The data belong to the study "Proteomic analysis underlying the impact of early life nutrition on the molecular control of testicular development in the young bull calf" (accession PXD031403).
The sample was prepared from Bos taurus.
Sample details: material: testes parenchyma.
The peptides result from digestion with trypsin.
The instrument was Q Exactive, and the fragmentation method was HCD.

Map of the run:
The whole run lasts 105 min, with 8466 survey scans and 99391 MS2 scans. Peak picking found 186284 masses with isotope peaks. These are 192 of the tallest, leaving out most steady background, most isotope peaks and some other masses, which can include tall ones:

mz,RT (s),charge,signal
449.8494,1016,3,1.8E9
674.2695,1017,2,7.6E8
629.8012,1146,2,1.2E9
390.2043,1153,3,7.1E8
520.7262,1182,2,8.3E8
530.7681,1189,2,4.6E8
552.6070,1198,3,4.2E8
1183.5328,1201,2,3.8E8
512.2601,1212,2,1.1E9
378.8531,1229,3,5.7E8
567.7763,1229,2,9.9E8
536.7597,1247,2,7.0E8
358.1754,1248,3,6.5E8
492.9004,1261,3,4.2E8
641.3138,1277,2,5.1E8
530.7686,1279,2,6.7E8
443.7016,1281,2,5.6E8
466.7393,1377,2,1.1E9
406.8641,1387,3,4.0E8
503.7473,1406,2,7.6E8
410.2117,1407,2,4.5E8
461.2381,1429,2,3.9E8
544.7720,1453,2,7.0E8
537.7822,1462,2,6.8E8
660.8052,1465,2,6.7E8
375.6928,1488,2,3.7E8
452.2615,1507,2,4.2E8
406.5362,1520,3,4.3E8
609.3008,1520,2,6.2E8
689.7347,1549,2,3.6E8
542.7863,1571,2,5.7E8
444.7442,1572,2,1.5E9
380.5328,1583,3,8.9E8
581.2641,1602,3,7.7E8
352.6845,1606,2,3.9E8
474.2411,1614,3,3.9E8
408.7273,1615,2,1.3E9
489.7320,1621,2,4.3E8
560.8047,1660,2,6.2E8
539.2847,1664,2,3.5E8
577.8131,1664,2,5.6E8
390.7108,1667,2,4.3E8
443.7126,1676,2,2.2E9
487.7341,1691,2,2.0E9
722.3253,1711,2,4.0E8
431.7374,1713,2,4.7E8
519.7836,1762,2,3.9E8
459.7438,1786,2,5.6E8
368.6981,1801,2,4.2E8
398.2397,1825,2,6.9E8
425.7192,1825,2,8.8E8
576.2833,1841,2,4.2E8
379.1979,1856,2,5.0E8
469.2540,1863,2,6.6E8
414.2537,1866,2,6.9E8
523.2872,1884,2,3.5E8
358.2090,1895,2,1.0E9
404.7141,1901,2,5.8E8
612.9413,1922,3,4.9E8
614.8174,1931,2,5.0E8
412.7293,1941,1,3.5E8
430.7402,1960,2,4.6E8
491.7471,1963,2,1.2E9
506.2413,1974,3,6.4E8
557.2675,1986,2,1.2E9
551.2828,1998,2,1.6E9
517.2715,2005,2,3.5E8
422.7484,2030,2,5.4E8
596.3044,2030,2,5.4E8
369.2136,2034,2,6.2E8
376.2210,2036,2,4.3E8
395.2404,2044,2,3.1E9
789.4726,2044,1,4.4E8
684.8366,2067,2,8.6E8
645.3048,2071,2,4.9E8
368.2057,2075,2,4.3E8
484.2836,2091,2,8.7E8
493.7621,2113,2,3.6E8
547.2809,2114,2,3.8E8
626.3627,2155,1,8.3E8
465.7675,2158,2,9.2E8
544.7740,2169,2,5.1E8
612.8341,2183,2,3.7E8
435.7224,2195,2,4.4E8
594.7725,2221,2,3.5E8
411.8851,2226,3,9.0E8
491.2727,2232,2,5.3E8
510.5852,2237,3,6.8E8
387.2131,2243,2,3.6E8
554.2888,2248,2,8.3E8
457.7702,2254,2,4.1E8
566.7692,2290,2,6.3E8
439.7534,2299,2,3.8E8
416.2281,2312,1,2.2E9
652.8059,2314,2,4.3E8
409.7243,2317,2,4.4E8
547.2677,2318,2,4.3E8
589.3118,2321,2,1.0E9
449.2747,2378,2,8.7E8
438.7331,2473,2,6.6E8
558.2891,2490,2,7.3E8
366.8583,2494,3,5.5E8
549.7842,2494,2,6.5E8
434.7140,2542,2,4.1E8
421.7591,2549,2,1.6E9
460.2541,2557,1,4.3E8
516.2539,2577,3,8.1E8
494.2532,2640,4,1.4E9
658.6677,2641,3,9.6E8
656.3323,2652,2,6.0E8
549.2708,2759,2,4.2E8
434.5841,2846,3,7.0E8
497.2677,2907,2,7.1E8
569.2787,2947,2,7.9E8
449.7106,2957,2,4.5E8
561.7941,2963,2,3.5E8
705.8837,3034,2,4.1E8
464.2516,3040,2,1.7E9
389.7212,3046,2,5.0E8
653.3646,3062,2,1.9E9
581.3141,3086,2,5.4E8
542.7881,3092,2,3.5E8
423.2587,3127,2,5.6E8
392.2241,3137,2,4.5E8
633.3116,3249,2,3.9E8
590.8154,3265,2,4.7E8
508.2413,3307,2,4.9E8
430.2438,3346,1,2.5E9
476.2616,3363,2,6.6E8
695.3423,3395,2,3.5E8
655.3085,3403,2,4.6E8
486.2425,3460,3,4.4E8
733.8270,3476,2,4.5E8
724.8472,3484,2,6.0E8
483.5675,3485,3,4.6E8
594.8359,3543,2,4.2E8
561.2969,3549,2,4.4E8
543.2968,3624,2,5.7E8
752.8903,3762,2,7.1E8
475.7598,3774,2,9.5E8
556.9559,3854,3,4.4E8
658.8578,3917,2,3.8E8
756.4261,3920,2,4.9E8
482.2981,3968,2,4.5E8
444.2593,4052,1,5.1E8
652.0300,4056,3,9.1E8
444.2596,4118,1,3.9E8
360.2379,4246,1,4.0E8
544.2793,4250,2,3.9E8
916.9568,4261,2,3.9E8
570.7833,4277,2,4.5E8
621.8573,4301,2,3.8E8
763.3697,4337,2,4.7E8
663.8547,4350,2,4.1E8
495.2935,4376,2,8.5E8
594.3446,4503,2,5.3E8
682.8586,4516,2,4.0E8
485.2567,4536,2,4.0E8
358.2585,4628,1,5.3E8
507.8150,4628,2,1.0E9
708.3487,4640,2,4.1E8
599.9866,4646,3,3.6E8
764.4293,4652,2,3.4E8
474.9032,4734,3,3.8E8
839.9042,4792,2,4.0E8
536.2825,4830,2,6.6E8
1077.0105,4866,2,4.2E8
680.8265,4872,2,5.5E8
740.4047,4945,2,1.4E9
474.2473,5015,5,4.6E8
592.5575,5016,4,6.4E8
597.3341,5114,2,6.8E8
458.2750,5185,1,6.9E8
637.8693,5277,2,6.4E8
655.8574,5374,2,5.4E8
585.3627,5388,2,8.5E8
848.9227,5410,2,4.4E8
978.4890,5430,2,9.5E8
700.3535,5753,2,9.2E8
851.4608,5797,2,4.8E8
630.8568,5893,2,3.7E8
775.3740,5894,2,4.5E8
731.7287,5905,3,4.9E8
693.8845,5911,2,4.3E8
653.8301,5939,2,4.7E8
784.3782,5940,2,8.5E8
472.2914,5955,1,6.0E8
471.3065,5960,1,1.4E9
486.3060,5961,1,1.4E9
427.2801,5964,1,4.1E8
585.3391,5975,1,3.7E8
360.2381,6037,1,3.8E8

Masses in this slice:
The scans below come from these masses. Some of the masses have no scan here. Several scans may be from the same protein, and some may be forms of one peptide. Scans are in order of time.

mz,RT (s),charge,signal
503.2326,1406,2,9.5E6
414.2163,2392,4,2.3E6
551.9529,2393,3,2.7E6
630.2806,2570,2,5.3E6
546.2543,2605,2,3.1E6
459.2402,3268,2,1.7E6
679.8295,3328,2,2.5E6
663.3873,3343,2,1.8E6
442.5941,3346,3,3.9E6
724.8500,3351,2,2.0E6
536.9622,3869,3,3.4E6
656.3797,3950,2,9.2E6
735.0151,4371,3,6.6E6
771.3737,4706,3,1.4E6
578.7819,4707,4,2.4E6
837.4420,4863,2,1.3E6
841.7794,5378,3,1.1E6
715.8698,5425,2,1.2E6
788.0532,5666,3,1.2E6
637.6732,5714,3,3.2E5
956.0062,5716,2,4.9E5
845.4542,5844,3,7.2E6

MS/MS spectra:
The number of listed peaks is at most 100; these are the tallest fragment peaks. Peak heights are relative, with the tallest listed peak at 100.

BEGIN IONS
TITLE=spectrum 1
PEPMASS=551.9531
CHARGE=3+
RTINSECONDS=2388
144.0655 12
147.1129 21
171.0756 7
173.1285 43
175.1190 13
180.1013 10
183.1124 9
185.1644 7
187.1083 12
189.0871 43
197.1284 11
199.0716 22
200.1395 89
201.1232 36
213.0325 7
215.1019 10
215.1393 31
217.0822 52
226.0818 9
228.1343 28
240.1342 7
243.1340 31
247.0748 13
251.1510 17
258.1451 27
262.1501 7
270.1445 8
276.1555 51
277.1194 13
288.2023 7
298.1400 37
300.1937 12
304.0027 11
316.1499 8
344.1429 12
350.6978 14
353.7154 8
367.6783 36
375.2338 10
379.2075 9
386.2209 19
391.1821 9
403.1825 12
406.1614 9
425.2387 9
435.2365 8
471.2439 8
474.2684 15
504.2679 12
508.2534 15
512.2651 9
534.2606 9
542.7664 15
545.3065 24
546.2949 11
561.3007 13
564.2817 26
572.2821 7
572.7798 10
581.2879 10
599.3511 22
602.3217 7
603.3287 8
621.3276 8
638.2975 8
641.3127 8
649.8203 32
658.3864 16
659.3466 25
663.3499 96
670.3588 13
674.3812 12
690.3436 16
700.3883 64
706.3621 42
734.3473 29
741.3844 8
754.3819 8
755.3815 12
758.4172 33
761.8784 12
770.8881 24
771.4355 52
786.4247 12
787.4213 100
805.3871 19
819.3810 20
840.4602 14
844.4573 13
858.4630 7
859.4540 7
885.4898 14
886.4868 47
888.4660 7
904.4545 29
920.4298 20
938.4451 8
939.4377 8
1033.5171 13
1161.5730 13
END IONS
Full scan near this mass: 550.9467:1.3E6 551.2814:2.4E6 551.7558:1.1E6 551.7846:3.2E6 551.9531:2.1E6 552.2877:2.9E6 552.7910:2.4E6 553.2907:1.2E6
Fragment matches:
y1: 147.1129
y2: 276.1555
y4: 561.3007
y5: 690.3436
y6: 819.3810
y7: 920.4298
y8: 1033.5171
y9: 1161.5730
y9²⁺: 581.2879
y10²⁺: 649.8203
y11²⁺: 706.3621
y11³⁺: 471.2439
y12²⁺: 770.8881
b2: 243.1340
b5: 621.3276
b12²⁺: 754.3819
y2-H2O: 258.1451
y8-H2O²⁺: 508.2534
y9-H2O²⁺: 572.2821
y9-NH3²⁺: 572.7798
y10-NH3²⁺: 641.3127
y12-H2O²⁺: 761.8784
b5-H2O: 603.3287
a2: 215.1393
internal LHQ: 379.2075
Proposed sequence: LELHQLTEEEREK
Estimated confidence: 99%
Apparently also in the isolation window: TVVAPM[Oxidation]LDSR [z=2] - y1 175.1190, b2 201.1232, y2 262.1501, b3 300.1937, y6 734.3473, y7 805.3871, y8 904.4545

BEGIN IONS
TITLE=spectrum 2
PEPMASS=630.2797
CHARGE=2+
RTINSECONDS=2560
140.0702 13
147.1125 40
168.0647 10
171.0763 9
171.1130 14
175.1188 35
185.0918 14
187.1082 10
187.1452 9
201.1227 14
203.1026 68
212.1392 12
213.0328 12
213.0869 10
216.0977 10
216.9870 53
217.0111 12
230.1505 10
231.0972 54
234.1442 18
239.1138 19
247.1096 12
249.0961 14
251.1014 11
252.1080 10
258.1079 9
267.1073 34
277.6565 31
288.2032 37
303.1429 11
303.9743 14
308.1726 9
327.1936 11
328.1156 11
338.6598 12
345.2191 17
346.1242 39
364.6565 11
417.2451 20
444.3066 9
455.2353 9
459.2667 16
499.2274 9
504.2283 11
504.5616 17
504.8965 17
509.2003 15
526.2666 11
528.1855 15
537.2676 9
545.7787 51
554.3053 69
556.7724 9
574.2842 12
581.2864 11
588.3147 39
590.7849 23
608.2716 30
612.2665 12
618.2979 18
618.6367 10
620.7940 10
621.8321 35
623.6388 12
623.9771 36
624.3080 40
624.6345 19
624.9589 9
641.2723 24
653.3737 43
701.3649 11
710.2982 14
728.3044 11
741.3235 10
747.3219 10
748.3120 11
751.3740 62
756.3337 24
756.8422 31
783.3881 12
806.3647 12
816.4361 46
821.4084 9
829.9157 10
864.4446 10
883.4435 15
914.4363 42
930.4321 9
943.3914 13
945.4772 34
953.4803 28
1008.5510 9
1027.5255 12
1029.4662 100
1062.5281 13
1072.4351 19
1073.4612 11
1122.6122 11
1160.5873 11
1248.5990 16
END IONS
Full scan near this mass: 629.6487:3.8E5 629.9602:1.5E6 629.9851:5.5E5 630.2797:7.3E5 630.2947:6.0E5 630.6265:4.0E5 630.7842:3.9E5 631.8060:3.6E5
Fragment matches:
y1: 175.1188
y4: 459.2667
y5: 588.3147
y6: 751.3740
y7: 914.4363
y8: 1029.4662
b2: 231.0972
b3: 346.1242
b2-H2O: 213.0869
b3-H2O: 328.1156
a2: 203.1026
Proposed sequence: TEDYYENLGR
Estimated confidence: 99%
Apparently also in the isolation window: HEC[Carbamidomethyl]TLSSQEYVHELR [z=3] - b2 267.1073, y2 288.2032, y3 417.2451, b4 528.1855, y4 554.3053, b5 641.2723, y5 653.3737, b6 728.3044, y6 816.4361, b8 943.3914, y7 945.4772, b9 1072.4351

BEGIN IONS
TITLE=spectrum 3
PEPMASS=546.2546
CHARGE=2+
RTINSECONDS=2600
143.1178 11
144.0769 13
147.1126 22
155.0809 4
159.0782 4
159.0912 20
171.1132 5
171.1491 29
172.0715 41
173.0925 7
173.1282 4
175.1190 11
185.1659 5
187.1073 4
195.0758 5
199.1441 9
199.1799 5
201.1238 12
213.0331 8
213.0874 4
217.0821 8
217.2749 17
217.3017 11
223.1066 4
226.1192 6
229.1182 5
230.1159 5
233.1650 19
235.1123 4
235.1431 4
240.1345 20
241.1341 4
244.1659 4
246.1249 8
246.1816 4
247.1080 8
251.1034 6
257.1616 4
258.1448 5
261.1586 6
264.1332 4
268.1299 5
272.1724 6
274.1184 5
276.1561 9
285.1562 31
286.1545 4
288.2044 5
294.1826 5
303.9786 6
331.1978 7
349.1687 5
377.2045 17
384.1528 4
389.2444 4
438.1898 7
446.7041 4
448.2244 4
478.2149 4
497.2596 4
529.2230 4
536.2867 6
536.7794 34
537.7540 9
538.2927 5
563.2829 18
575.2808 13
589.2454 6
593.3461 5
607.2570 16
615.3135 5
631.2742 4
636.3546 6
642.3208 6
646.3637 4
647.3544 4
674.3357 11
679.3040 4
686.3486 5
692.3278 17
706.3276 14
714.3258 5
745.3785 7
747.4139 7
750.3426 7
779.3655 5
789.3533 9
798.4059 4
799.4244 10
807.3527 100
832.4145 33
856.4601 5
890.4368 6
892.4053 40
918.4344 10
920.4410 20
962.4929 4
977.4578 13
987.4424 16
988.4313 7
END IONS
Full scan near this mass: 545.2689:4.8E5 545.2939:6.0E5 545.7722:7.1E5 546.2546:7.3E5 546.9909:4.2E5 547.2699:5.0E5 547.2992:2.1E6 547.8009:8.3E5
Fragment matches:
y1: 147.1126
y2: 276.1561
y3: 377.2045
y4: 563.2829
y5: 692.3278
y6: 807.3527
y7: 920.4410
y8: 977.4578
b2: 172.0715
b3: 285.1562
b5: 529.2230
y2-H2O: 258.1448
b3-NH3: 268.1299
a2: 144.0769
a3: 257.1616
immonium W: 159.0912
Proposed sequence: NGIDEWTEK
Estimated confidence: 99%

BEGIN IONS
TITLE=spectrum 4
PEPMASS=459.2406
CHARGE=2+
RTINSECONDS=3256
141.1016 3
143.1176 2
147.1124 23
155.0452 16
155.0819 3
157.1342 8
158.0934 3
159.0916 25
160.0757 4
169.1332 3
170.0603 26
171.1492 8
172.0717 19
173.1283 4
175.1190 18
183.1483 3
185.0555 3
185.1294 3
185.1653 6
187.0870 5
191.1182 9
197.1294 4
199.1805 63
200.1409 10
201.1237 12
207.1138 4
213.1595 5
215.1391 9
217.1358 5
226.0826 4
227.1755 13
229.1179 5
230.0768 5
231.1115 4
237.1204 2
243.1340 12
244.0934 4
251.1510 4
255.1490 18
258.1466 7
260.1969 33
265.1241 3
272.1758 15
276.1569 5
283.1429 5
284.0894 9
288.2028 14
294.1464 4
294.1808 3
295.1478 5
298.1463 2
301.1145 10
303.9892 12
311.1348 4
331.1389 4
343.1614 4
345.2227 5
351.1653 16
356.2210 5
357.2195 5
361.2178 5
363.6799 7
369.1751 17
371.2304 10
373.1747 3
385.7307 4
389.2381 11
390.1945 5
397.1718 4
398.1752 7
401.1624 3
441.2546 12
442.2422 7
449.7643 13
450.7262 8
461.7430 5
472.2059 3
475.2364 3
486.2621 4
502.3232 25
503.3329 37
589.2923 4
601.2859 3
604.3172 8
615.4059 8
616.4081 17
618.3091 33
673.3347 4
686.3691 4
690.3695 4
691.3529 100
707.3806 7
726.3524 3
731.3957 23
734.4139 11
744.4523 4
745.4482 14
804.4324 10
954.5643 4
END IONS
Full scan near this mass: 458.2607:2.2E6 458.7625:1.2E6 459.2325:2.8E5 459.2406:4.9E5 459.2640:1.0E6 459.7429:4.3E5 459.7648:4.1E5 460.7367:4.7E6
Fragment matches:
y1: 147.1124
y2: 276.1569
y3: 390.1945
y5: 618.3091
y6: 731.3957
y2-H2O: 258.1466
y3-NH3: 373.1747
y4-NH3: 486.2621
y5-NH3: 601.2859
a2: 272.1758
precursor-NH3²⁺: 450.7262
immonium W: 159.0916
Proposed sequence: WLDINEK
Estimated confidence: 98%
Apparently also in the isolation window: GNEILELK [z=2] - b2 172.0717, y2 260.1969, b3 301.1145, y3 389.2381, y4 502.3232, y5 615.4059, y6 744.4523

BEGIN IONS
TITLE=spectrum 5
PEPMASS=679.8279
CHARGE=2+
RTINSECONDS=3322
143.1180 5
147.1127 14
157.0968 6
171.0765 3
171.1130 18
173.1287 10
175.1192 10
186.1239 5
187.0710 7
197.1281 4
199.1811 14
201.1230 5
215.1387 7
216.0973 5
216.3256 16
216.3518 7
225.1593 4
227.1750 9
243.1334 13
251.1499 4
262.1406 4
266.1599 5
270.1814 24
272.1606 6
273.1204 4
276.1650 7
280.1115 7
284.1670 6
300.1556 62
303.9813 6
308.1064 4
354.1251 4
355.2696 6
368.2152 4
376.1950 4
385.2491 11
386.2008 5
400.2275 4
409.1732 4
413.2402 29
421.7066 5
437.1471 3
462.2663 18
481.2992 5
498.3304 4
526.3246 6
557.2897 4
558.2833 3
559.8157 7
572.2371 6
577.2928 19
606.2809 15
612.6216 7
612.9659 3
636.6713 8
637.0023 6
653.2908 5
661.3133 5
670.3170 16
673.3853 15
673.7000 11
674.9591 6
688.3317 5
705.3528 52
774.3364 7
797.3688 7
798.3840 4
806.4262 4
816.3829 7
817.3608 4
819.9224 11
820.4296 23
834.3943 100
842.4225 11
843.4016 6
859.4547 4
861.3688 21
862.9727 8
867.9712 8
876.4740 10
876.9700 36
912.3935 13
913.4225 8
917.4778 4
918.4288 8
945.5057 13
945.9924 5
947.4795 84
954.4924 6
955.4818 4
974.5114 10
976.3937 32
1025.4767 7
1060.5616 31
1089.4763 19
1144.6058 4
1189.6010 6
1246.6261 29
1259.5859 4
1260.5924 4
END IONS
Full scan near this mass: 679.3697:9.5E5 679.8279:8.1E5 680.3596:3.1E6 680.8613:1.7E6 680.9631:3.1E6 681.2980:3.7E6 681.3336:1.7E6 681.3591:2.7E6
Fragment matches:
y1: 147.1127
y2: 262.1406
y3: 409.1732
y4: 572.2371
y6: 774.3364
y7: 861.3688
y8: 976.3937
y9: 1089.4763
y11: 1259.5859
b2: 157.0968
b3: 270.1814
y7-CH4SO: 797.3688
y8-CH4SO: 912.3935
y9-CH4SO: 1025.4767
y11 M+1: 1260.5924
Proposed sequence: VGLLDSTTYM[Oxidation]DK
Estimated confidence: 90%

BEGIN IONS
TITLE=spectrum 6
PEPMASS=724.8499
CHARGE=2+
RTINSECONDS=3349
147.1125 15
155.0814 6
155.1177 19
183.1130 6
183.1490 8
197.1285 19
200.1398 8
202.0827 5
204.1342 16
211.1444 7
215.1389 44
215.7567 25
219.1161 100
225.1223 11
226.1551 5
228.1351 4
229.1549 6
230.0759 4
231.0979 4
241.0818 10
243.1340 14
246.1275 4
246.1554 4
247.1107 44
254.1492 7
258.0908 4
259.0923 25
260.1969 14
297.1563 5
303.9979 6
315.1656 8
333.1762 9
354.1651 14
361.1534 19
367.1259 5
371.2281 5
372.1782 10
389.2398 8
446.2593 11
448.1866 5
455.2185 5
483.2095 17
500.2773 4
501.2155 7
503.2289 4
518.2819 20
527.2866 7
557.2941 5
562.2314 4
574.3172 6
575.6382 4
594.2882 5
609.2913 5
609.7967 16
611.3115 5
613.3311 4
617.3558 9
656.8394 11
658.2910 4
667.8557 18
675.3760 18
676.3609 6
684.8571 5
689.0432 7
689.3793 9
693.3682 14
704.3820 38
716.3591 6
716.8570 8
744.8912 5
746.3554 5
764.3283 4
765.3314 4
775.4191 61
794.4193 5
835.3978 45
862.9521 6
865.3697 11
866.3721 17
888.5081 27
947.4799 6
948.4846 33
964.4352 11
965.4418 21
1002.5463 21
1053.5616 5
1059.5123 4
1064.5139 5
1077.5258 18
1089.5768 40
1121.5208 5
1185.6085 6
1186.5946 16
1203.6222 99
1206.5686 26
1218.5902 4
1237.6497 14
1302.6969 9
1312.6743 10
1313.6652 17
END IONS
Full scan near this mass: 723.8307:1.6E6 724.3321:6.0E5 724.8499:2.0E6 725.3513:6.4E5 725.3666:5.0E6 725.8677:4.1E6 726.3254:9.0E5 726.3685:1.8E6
Fragment matches:
y1: 147.1125
y2: 204.1342
y3: 333.1762
y4: 446.2593
y5: 574.3172
y6: 675.3760
y7: 835.3978
y8: 948.4846
y9: 1077.5258
y10: 1206.5686
b2: 243.1340
b3: 372.1782
b4: 501.2155
y3-H2O: 315.1656
y5-NH3: 557.2941
y9-H2O: 1059.5123
b2-H2O: 225.1223
b3-H2O: 354.1651
b4-H2O: 483.2095
a2: 215.1389
internal LC[Carbamidomethyl]TQ: 503.2289
Proposed sequence: EIEELC[Carbamidomethyl]TQLEGK
Estimated confidence: 99%

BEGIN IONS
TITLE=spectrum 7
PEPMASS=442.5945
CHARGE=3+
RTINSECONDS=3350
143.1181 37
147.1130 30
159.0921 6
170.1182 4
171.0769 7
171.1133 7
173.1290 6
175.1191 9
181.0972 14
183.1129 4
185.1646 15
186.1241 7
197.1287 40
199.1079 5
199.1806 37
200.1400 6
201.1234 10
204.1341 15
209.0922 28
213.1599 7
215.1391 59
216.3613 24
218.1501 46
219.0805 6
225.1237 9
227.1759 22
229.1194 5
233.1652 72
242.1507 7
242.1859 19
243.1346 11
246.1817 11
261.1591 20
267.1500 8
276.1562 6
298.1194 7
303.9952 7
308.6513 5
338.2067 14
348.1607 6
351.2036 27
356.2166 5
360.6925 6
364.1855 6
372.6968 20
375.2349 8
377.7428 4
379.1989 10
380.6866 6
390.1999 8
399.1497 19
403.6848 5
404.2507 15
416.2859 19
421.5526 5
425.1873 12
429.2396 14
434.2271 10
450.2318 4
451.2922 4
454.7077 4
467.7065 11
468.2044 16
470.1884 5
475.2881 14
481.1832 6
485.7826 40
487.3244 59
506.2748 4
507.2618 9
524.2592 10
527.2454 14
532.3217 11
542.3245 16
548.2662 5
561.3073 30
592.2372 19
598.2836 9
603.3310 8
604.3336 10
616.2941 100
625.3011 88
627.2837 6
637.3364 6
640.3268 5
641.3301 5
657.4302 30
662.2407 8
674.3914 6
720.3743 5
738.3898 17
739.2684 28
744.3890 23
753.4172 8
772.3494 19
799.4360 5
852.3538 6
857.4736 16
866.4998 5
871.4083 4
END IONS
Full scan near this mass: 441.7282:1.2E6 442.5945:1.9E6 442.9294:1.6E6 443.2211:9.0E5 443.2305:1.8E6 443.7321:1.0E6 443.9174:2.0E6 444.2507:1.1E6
Fragment matches:
y1: 147.1130
y2: 218.1501
y4: 390.1999
y6: 616.2941
y6²⁺: 308.6513
y7: 744.3890
y7²⁺: 372.6968
y8: 857.4736
y8²⁺: 429.2396
y9²⁺: 485.7826
y10²⁺: 542.3245
b2: 243.1346
b3: 356.2166
y2-H2O: 200.1400
y2-NH3: 201.1234
y6-H2O: 598.2836
y7-NH3²⁺: 364.1855
b2-H2O: 225.1237
b3-H2O: 338.2067
b4-H2O: 451.2922
a2: 215.1391
internal PEGD: 399.1497
internal PEGDA: 470.1884
Proposed sequence: EIILLKPEGDAK
Estimated confidence: 99%

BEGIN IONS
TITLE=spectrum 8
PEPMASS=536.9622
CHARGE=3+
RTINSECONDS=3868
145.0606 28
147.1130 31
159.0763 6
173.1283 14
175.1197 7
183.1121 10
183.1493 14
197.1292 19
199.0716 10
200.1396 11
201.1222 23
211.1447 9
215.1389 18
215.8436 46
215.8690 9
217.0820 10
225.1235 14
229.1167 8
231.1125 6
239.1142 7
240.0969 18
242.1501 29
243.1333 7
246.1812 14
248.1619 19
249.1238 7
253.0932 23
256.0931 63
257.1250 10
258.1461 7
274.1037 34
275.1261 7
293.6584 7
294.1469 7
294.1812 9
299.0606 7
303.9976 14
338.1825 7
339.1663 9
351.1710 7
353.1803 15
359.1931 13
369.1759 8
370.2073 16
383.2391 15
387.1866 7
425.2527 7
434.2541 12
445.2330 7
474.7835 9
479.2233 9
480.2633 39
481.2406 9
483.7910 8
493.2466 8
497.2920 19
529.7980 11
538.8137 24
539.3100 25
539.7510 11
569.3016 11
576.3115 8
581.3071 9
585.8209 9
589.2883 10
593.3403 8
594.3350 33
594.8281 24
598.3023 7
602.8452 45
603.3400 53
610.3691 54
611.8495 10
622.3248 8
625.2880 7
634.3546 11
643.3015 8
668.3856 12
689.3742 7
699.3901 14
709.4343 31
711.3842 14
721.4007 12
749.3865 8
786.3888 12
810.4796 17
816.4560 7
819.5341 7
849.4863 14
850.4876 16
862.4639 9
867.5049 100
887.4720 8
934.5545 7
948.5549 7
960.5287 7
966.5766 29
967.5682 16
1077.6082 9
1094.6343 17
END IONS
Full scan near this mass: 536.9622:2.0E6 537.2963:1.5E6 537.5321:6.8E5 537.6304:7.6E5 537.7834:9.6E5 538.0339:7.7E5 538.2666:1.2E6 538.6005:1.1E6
Fragment matches:
y1: 147.1130
y2: 246.1812
y3: 383.2391
y5: 610.3691
y6: 709.4343
y7: 810.4796
y8: 867.5049
y8²⁺: 434.2541
y9: 966.5766
y9²⁺: 483.7910
y10: 1094.6343
y11²⁺: 611.8495
y12²⁺: 668.3856
b2: 145.0606
b3: 274.1037
b4: 387.1866
b6: 643.3015
y4-NH3: 480.2633
y5-NH3: 593.3403
y8-H2O: 849.4863
y8-NH3: 850.4876
y8-H2O²⁺: 425.2527
y9-H2O: 948.5549
y9-H2O²⁺: 474.7835
y10-NH3: 1077.6082
y10-H2O²⁺: 538.8137
y10-NH3²⁺: 539.3100
y11-H2O²⁺: 602.8452
y11-NH3²⁺: 603.3400
b3-H2O: 256.0931
b4-H2O: 369.1759
b6-H2O: 625.2880
a4: 359.1931
internal GT: 159.0763
internal TV-CO: 173.1283
internal TV-H2O: 183.1121
internal SE-H2O: 199.0716
internal TV: 201.1222
internal EI-CO: 215.1389
internal SE: 217.0820
internal EI-H2O: 225.1235
internal IQ: 242.1501
internal EI: 243.1333
internal QQ: 257.1250
internal VGT: 258.1461
internal IQQ: 370.2073
Proposed sequence: GSEIQQVGTVLNHVK
Estimated confidence: 99%
Apparently also in the isolation window: HDVVFLITK [z=2] - y2 248.1619, b2 253.0932, b5 598.3023, b6 711.3842, y7 819.5341, y8 934.5545

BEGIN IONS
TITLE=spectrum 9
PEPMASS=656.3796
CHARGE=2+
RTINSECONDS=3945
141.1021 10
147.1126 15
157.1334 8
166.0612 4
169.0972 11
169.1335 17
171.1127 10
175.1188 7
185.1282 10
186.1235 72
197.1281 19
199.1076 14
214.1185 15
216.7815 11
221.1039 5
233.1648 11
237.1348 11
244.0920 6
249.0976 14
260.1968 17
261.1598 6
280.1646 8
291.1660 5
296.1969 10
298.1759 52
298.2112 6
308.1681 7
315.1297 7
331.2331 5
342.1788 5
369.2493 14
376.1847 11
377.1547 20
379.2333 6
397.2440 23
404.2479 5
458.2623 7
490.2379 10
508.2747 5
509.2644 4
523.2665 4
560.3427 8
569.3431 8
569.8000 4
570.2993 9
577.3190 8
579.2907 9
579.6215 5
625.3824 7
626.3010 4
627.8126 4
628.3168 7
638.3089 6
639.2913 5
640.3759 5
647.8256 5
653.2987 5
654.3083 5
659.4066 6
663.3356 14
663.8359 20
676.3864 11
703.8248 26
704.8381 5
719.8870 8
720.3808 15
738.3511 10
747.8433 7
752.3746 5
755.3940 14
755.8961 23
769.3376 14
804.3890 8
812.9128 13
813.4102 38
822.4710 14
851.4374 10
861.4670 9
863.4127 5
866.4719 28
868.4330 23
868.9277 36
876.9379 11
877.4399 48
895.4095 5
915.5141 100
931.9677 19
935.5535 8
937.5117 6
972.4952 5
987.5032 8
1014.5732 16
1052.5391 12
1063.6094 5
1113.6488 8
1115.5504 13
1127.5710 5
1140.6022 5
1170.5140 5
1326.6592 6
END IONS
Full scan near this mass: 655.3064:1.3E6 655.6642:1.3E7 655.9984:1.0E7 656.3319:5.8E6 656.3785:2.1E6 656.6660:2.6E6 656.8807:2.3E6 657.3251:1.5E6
Fragment matches:
y1: 147.1126
y2: 260.1968
y8: 915.5141
y8²⁺: 458.2623
y9: 1014.5732
y10: 1113.6488
b2: 199.1076
b3: 298.1759
b4: 397.2440
b3-H2O: 280.1646
b4-H2O: 379.2333
a2: 171.1127
a4: 369.2493
internal PVV: 296.1969
Proposed sequence: TPVVPQTLTDIK
Estimated confidence: 90%

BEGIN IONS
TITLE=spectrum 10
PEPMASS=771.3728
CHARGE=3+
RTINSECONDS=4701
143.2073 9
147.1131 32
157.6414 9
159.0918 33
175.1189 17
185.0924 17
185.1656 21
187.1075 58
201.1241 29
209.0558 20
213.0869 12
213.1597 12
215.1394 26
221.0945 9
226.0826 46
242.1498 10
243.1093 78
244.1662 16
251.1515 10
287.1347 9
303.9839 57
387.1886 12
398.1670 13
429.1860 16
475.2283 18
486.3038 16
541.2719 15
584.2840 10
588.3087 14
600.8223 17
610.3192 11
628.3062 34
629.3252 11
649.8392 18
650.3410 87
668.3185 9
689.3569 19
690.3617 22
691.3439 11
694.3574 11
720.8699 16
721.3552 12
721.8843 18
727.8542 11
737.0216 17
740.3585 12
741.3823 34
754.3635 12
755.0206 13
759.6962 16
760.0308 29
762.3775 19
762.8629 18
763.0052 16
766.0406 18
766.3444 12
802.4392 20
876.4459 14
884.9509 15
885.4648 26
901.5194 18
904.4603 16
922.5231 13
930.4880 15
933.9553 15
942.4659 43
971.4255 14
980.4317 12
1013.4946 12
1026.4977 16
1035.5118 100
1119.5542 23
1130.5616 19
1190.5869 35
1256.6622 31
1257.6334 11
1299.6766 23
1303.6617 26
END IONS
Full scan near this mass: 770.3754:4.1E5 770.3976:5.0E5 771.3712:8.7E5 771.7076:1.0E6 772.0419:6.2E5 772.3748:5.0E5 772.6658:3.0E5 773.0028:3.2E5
Fragment matches:
y1: 147.1131
y4: 541.2719
y5: 628.3062
y6: 741.3823
y7: 904.4603
y9: 1119.5542
y10: 1190.5869
y11: 1303.6617
y12²⁺: 720.8699
y15²⁺: 884.9509
y16²⁺: 942.4659
y17²⁺: 1035.5118
b2: 243.1093
b3: 429.1860
y3-NH3: 387.1886
y15-NH3²⁺: 876.4459
y16-NH3²⁺: 933.9553
y17-H2O²⁺: 1026.4977
b2-NH3: 226.0826
internal ANT: 287.1347
immonium W: 159.0918
Proposed sequence: NQWDNTLHLANTYLSHQEK
Estimated confidence: 99%

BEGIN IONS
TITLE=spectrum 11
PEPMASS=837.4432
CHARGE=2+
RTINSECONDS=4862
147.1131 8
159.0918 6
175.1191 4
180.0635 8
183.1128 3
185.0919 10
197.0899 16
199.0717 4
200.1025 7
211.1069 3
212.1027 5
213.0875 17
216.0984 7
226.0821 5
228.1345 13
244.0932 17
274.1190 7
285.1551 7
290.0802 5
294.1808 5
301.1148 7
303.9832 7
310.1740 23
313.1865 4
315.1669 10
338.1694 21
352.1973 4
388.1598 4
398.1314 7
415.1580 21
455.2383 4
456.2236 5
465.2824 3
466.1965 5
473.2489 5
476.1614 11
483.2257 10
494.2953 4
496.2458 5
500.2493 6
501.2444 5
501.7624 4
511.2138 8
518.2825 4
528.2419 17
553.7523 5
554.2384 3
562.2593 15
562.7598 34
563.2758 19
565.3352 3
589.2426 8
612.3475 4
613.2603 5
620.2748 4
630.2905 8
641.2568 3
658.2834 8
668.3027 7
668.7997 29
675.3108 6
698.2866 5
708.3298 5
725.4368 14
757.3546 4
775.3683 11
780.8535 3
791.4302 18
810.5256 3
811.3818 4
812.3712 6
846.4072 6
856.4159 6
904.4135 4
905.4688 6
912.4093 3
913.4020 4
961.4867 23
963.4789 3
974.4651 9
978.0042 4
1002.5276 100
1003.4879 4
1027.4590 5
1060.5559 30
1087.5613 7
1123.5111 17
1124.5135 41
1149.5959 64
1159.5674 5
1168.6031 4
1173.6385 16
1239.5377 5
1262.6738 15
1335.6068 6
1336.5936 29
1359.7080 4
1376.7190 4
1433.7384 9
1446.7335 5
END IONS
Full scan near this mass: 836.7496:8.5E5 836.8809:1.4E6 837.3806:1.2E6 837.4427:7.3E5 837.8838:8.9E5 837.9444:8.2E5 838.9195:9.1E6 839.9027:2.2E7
Fragment matches:
y1: 147.1131
y4: 518.2825
y8: 961.4867
y9: 1060.5559
y10: 1173.6385
y11: 1359.7080
b2: 228.1345
b3: 315.1669
b4: 501.2444
b2-NH3: 211.1069
a4: 473.2489
immonium W: 159.0918
Proposed sequence: LNSWIVSQEVELEK
Estimated confidence: 90%

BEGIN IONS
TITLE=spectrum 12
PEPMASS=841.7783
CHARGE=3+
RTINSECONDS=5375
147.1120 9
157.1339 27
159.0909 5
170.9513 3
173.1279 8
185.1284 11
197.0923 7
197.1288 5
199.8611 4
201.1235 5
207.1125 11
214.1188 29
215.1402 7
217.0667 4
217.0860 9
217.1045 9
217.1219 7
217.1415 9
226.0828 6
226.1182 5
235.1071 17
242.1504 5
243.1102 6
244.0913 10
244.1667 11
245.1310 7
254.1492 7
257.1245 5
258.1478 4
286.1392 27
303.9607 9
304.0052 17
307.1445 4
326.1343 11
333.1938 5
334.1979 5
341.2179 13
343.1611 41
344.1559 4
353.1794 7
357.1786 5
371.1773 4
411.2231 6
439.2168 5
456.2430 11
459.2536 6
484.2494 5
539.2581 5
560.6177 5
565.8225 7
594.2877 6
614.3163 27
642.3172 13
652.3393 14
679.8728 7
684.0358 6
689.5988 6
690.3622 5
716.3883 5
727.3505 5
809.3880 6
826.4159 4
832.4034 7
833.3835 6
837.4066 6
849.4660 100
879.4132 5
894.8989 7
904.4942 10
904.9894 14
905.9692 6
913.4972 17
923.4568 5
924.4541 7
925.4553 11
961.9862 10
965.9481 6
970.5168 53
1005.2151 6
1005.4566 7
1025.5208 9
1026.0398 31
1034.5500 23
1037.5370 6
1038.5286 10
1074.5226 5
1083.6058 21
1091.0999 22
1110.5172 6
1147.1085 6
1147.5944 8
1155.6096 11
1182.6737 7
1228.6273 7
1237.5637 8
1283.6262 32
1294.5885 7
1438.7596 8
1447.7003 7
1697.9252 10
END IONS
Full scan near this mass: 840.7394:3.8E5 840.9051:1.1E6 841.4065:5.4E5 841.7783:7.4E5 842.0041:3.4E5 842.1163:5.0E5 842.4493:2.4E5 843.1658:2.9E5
Fragment matches:
y1: 147.1120
y9²⁺: 565.8225
y11²⁺: 679.8728
y14: 1697.9252
y14²⁺: 849.4660
y15²⁺: 913.4972
y16²⁺: 970.5168
y17²⁺: 1034.5500
y18²⁺: 1091.0999
y19²⁺: 1155.6096
b2: 214.1188
b3: 343.1611
b4: 456.2430
b8: 923.4568
y5-NH3: 614.3163
y10-NH3: 1228.6273
y15-H2O²⁺: 904.4942
y15-NH3²⁺: 904.9894
y17-NH3²⁺: 1026.0398
y19-NH3²⁺: 1147.1085
b2-NH3: 197.0923
b3-NH3: 326.1343
b4-NH3: 439.2168
b7-NH3: 809.3880
internal NE-H2O: 226.0828
internal QP: 226.1182
internal LQ: 242.1504
internal QN: 243.1102
internal NE: 244.0913
internal ML: 245.1310
internal NEL: 357.1786
internal LQNQ: 484.2494
Proposed sequence: VNELQNQPLELDVMLRNEQLK
Estimated confidence: 99%

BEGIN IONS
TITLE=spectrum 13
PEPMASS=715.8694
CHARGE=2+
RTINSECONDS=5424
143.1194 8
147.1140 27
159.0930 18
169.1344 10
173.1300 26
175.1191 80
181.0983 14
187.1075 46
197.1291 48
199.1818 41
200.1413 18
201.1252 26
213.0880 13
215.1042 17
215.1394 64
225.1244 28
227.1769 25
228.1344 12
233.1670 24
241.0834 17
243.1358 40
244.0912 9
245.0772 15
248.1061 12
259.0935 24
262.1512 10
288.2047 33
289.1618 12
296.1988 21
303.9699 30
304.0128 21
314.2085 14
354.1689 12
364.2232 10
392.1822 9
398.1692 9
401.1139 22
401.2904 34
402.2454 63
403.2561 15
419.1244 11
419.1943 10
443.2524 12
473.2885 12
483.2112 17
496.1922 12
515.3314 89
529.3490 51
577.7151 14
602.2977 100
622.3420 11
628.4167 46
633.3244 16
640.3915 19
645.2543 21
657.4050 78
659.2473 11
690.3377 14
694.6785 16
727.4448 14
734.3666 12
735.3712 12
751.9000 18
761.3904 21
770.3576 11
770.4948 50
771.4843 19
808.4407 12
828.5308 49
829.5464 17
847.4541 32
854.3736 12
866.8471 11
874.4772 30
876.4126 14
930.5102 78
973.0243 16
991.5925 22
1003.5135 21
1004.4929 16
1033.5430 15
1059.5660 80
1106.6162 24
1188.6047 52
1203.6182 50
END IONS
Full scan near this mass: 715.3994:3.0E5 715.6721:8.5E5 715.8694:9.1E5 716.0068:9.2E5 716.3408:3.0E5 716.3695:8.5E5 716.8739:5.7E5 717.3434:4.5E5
Fragment matches:
y1: 175.1191
y2: 288.2047
y3: 401.2904
y4: 529.3490
y5: 657.4050
y6: 770.4948
y7: 930.5102
y8: 1059.5660
y9: 1188.6047
b2: 243.1358
y5-NH3: 640.3915
b2-H2O: 225.1244
b3-H2O: 354.1689
b4-H2O: 483.2112
a2: 215.1394
internal EEC[Carbamidomethyl]-H2O: 401.1139
internal EEC[Carbamidomethyl]: 419.1244
Proposed sequence: ELEEC[Carbamidomethyl]LQQLLR
Estimated confidence: 99%
Apparently also in the isolation window: YSFWLTTVEER [z=2] - y5 633.3244, y6 734.3666, y7 847.4541, y8 1033.5430

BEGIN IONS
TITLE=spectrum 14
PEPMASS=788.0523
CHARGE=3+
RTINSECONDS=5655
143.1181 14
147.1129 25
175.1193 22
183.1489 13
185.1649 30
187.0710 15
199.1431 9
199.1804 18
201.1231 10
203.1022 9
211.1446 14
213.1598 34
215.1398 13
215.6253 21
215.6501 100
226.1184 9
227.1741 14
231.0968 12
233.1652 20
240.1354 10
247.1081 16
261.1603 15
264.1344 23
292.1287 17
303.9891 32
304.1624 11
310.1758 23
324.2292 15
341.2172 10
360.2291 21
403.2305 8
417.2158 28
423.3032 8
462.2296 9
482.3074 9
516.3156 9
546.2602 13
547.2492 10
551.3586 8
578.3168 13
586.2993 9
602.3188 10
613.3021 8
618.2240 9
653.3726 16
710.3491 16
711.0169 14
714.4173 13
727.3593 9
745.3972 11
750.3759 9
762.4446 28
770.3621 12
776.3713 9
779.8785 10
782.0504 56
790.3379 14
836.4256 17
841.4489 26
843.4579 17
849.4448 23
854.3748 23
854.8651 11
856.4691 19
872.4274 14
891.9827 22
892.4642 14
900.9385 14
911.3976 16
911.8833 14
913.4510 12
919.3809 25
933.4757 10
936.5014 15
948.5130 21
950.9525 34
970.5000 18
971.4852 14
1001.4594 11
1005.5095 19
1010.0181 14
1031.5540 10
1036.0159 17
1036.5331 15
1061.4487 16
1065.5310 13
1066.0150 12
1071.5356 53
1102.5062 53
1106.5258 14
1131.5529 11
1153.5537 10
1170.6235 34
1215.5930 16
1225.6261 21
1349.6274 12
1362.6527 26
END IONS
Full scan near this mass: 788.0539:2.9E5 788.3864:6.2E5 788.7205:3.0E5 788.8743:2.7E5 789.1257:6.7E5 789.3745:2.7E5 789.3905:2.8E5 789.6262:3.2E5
Fragment matches:
y1: 175.1193
y3: 403.2305
y4: 516.3156
y5: 653.3726
y7: 841.4489
y8: 970.5000
y9: 1071.5356
y10: 1170.6235
y16²⁺: 950.9525
y18²⁺: 1036.0159
b2: 292.1287
b4: 462.2296
b5-NH3: 546.2602
b9-H2O: 1061.4487
a2: 264.1344
precursor-H2O³⁺: 782.0504
Proposed sequence: QYGITEEEEIVTESTHLIDR
Estimated confidence: 99%

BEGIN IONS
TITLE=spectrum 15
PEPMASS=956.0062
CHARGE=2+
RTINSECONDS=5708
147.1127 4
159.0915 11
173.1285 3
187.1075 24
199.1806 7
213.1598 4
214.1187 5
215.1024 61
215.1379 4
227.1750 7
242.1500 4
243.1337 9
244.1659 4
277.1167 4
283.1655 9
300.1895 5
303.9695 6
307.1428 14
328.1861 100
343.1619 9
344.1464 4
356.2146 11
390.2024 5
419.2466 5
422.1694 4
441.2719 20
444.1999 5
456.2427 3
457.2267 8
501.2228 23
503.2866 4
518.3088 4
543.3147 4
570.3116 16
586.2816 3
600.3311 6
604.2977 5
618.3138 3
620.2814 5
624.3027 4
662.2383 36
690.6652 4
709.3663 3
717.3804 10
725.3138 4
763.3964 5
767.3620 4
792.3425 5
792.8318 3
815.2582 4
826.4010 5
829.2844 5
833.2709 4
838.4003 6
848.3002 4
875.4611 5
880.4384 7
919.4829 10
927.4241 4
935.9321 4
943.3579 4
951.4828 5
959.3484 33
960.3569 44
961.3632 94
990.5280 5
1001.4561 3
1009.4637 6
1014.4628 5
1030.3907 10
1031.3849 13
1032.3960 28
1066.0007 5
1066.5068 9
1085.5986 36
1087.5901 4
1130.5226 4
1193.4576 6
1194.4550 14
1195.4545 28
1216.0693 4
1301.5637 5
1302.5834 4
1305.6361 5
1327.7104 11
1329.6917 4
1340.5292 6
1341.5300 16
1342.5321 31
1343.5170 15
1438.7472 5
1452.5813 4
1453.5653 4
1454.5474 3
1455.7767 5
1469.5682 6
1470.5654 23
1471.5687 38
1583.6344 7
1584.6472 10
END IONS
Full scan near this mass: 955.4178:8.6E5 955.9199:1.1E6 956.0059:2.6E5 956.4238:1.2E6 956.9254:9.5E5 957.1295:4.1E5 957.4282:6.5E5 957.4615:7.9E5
Relative to scan 12, the neutral mass is about 612.32 Da lighter. Recurring here: scan 12's b2, b3 and b4. Moved by the same mass, divided by the ion's charge: scan 12's y14 to 1085.5986 (y9 here), y14²⁺ to 543.3147 (y9²⁺ here).
Fragment matches:
y3: 419.2466
y4: 518.3088
y7: 875.4611
y9: 1085.5986
y9²⁺: 543.3147
y11: 1327.7104
y12: 1455.7767
b2: 214.1187
b3: 343.1619
b4: 456.2427
b7: 826.4010
y12-NH3: 1438.7472
Proposed sequence: VNELQNQPLELDVMLR
Estimated confidence: 90%

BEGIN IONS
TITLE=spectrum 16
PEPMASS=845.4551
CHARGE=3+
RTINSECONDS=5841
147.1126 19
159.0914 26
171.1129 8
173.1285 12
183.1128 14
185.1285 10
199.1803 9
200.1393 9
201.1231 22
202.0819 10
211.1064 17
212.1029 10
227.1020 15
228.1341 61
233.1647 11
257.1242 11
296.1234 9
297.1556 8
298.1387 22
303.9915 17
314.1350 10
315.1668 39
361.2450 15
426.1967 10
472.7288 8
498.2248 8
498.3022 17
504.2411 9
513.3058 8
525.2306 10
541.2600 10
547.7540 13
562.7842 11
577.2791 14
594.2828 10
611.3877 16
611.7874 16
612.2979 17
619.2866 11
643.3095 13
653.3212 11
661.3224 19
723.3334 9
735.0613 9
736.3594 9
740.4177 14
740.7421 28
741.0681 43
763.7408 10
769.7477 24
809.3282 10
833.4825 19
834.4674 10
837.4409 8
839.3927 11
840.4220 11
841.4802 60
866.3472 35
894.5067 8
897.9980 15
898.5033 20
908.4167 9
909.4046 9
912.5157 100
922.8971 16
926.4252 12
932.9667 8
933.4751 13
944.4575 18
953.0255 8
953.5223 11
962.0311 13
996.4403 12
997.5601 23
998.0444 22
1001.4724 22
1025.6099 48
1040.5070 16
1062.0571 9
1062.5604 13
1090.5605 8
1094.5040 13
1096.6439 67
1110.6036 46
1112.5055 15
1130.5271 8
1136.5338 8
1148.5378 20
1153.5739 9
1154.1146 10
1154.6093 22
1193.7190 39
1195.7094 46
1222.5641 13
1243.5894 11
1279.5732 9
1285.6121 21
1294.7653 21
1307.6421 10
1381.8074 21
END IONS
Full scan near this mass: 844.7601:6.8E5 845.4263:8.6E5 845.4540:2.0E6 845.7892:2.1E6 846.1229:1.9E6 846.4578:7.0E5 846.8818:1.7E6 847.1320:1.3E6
Fragment matches:
y1: 147.1126
y3: 361.2450
y4: 498.3022
y5: 611.3877
y6: 740.4177
y7: 841.4802
y8: 912.5157
y9: 1025.6099
y9²⁺: 513.3058
y10: 1096.6439
y11: 1195.7094
y12: 1294.7653
y13: 1381.8074
y16²⁺: 833.4825
y17²⁺: 897.9980
y18²⁺: 962.0311
y19²⁺: 997.5601
y20²⁺: 1062.0571
y21²⁺: 1110.6036
y22²⁺: 1154.1146
y22³⁺: 769.7477
b2: 228.1341
b3: 315.1668
b5: 541.2600
b6: 612.2979
b9: 926.4252
y8-H2O: 894.5067
y18-H2O²⁺: 953.0255
y18-NH3²⁺: 953.5223
b2-NH3: 211.1064
b3-H2O: 297.1556
b3-NH3: 298.1387
b6-H2O: 594.2828
b7-NH3: 723.3334
b9-H2O: 908.4167
b9-NH3: 909.4046
b11-NH3: 1136.5338
b12-H2O: 1222.5641
a2: 200.1393
internal VA: 171.1129
internal LS-CO: 173.1285
internal LS-H2O: 183.1128
internal AL: 185.1285
internal LS: 201.1231
internal NS: 202.0819
internal PE: 227.1020
internal SPE-H2O: 296.1234
internal SPE: 314.1350
internal PEAQ: 426.1967
y17²⁺ M+1: 898.5033
y20²⁺ M+1: 1062.5604
y22²⁺ M+1: 1154.6093
Proposed sequence: LNSPEAQEGNLSVVALATELHTIK
Estimated confidence: 99%

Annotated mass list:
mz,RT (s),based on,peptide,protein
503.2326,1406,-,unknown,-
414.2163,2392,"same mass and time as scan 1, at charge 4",LELHQLTEEEREK,SYNE2
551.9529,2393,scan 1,LELHQLTEEEREK,SYNE2
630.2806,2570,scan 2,TEDYYENLGR,SYNE2
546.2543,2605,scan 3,NGIDEWTEK,SYNE2
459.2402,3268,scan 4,WLDINEK,SYNE2
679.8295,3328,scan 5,VGLLDSTTYM[Oxidation]DK,SYNE2
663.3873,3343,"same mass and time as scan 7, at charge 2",EIILLKPEGDAK,SYNE2
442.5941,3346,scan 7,EIILLKPEGDAK,SYNE2
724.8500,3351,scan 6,EIEELC[Carbamidomethyl]TQLEGK,SYNE2
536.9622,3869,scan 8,GSEIQQVGTVLNHVK,SYNE2
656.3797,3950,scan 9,TPVVPQTLTDIK,SYNE2
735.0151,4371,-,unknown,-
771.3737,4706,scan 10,NQWDNTLHLANTYLSHQEK,SYNE2
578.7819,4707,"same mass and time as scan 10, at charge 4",NQWDNTLHLANTYLSHQEK,SYNE2
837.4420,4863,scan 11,LNSWIVSQEVELEK,SYNE2
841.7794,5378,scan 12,VNELQNQPLELDVMLRNEQLK,SYNE2
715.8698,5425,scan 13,ELEEC[Carbamidomethyl]LQQLLR,SYNE2
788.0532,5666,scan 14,QYGITEEEEIVTESTHLIDR,SYNE2
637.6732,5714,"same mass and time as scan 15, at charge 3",VNELQNQPLELDVMLR,SYNE2
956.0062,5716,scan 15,VNELQNQPLELDVMLR,SYNE2
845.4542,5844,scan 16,LNSPEAQEGNLSVVALATELHTIK,SYNE2

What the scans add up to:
- Scans 1, 2, 3, 4, 5, 6, 7, 8, 9, 10, 11, 12, 13, 14, 15 and 16: 16 peptides of Nesprin-2 (SYNE2, F1MF78). These scans cover residues 1633-1649, 1662-1670, 1675-1687, 1894-1908, 1919-1932, 1943-1953, 2008-2027, 2091-2102, 2115-2145, 2442-2474, 2554-2565 and 2659-2682 of its 6920 residues.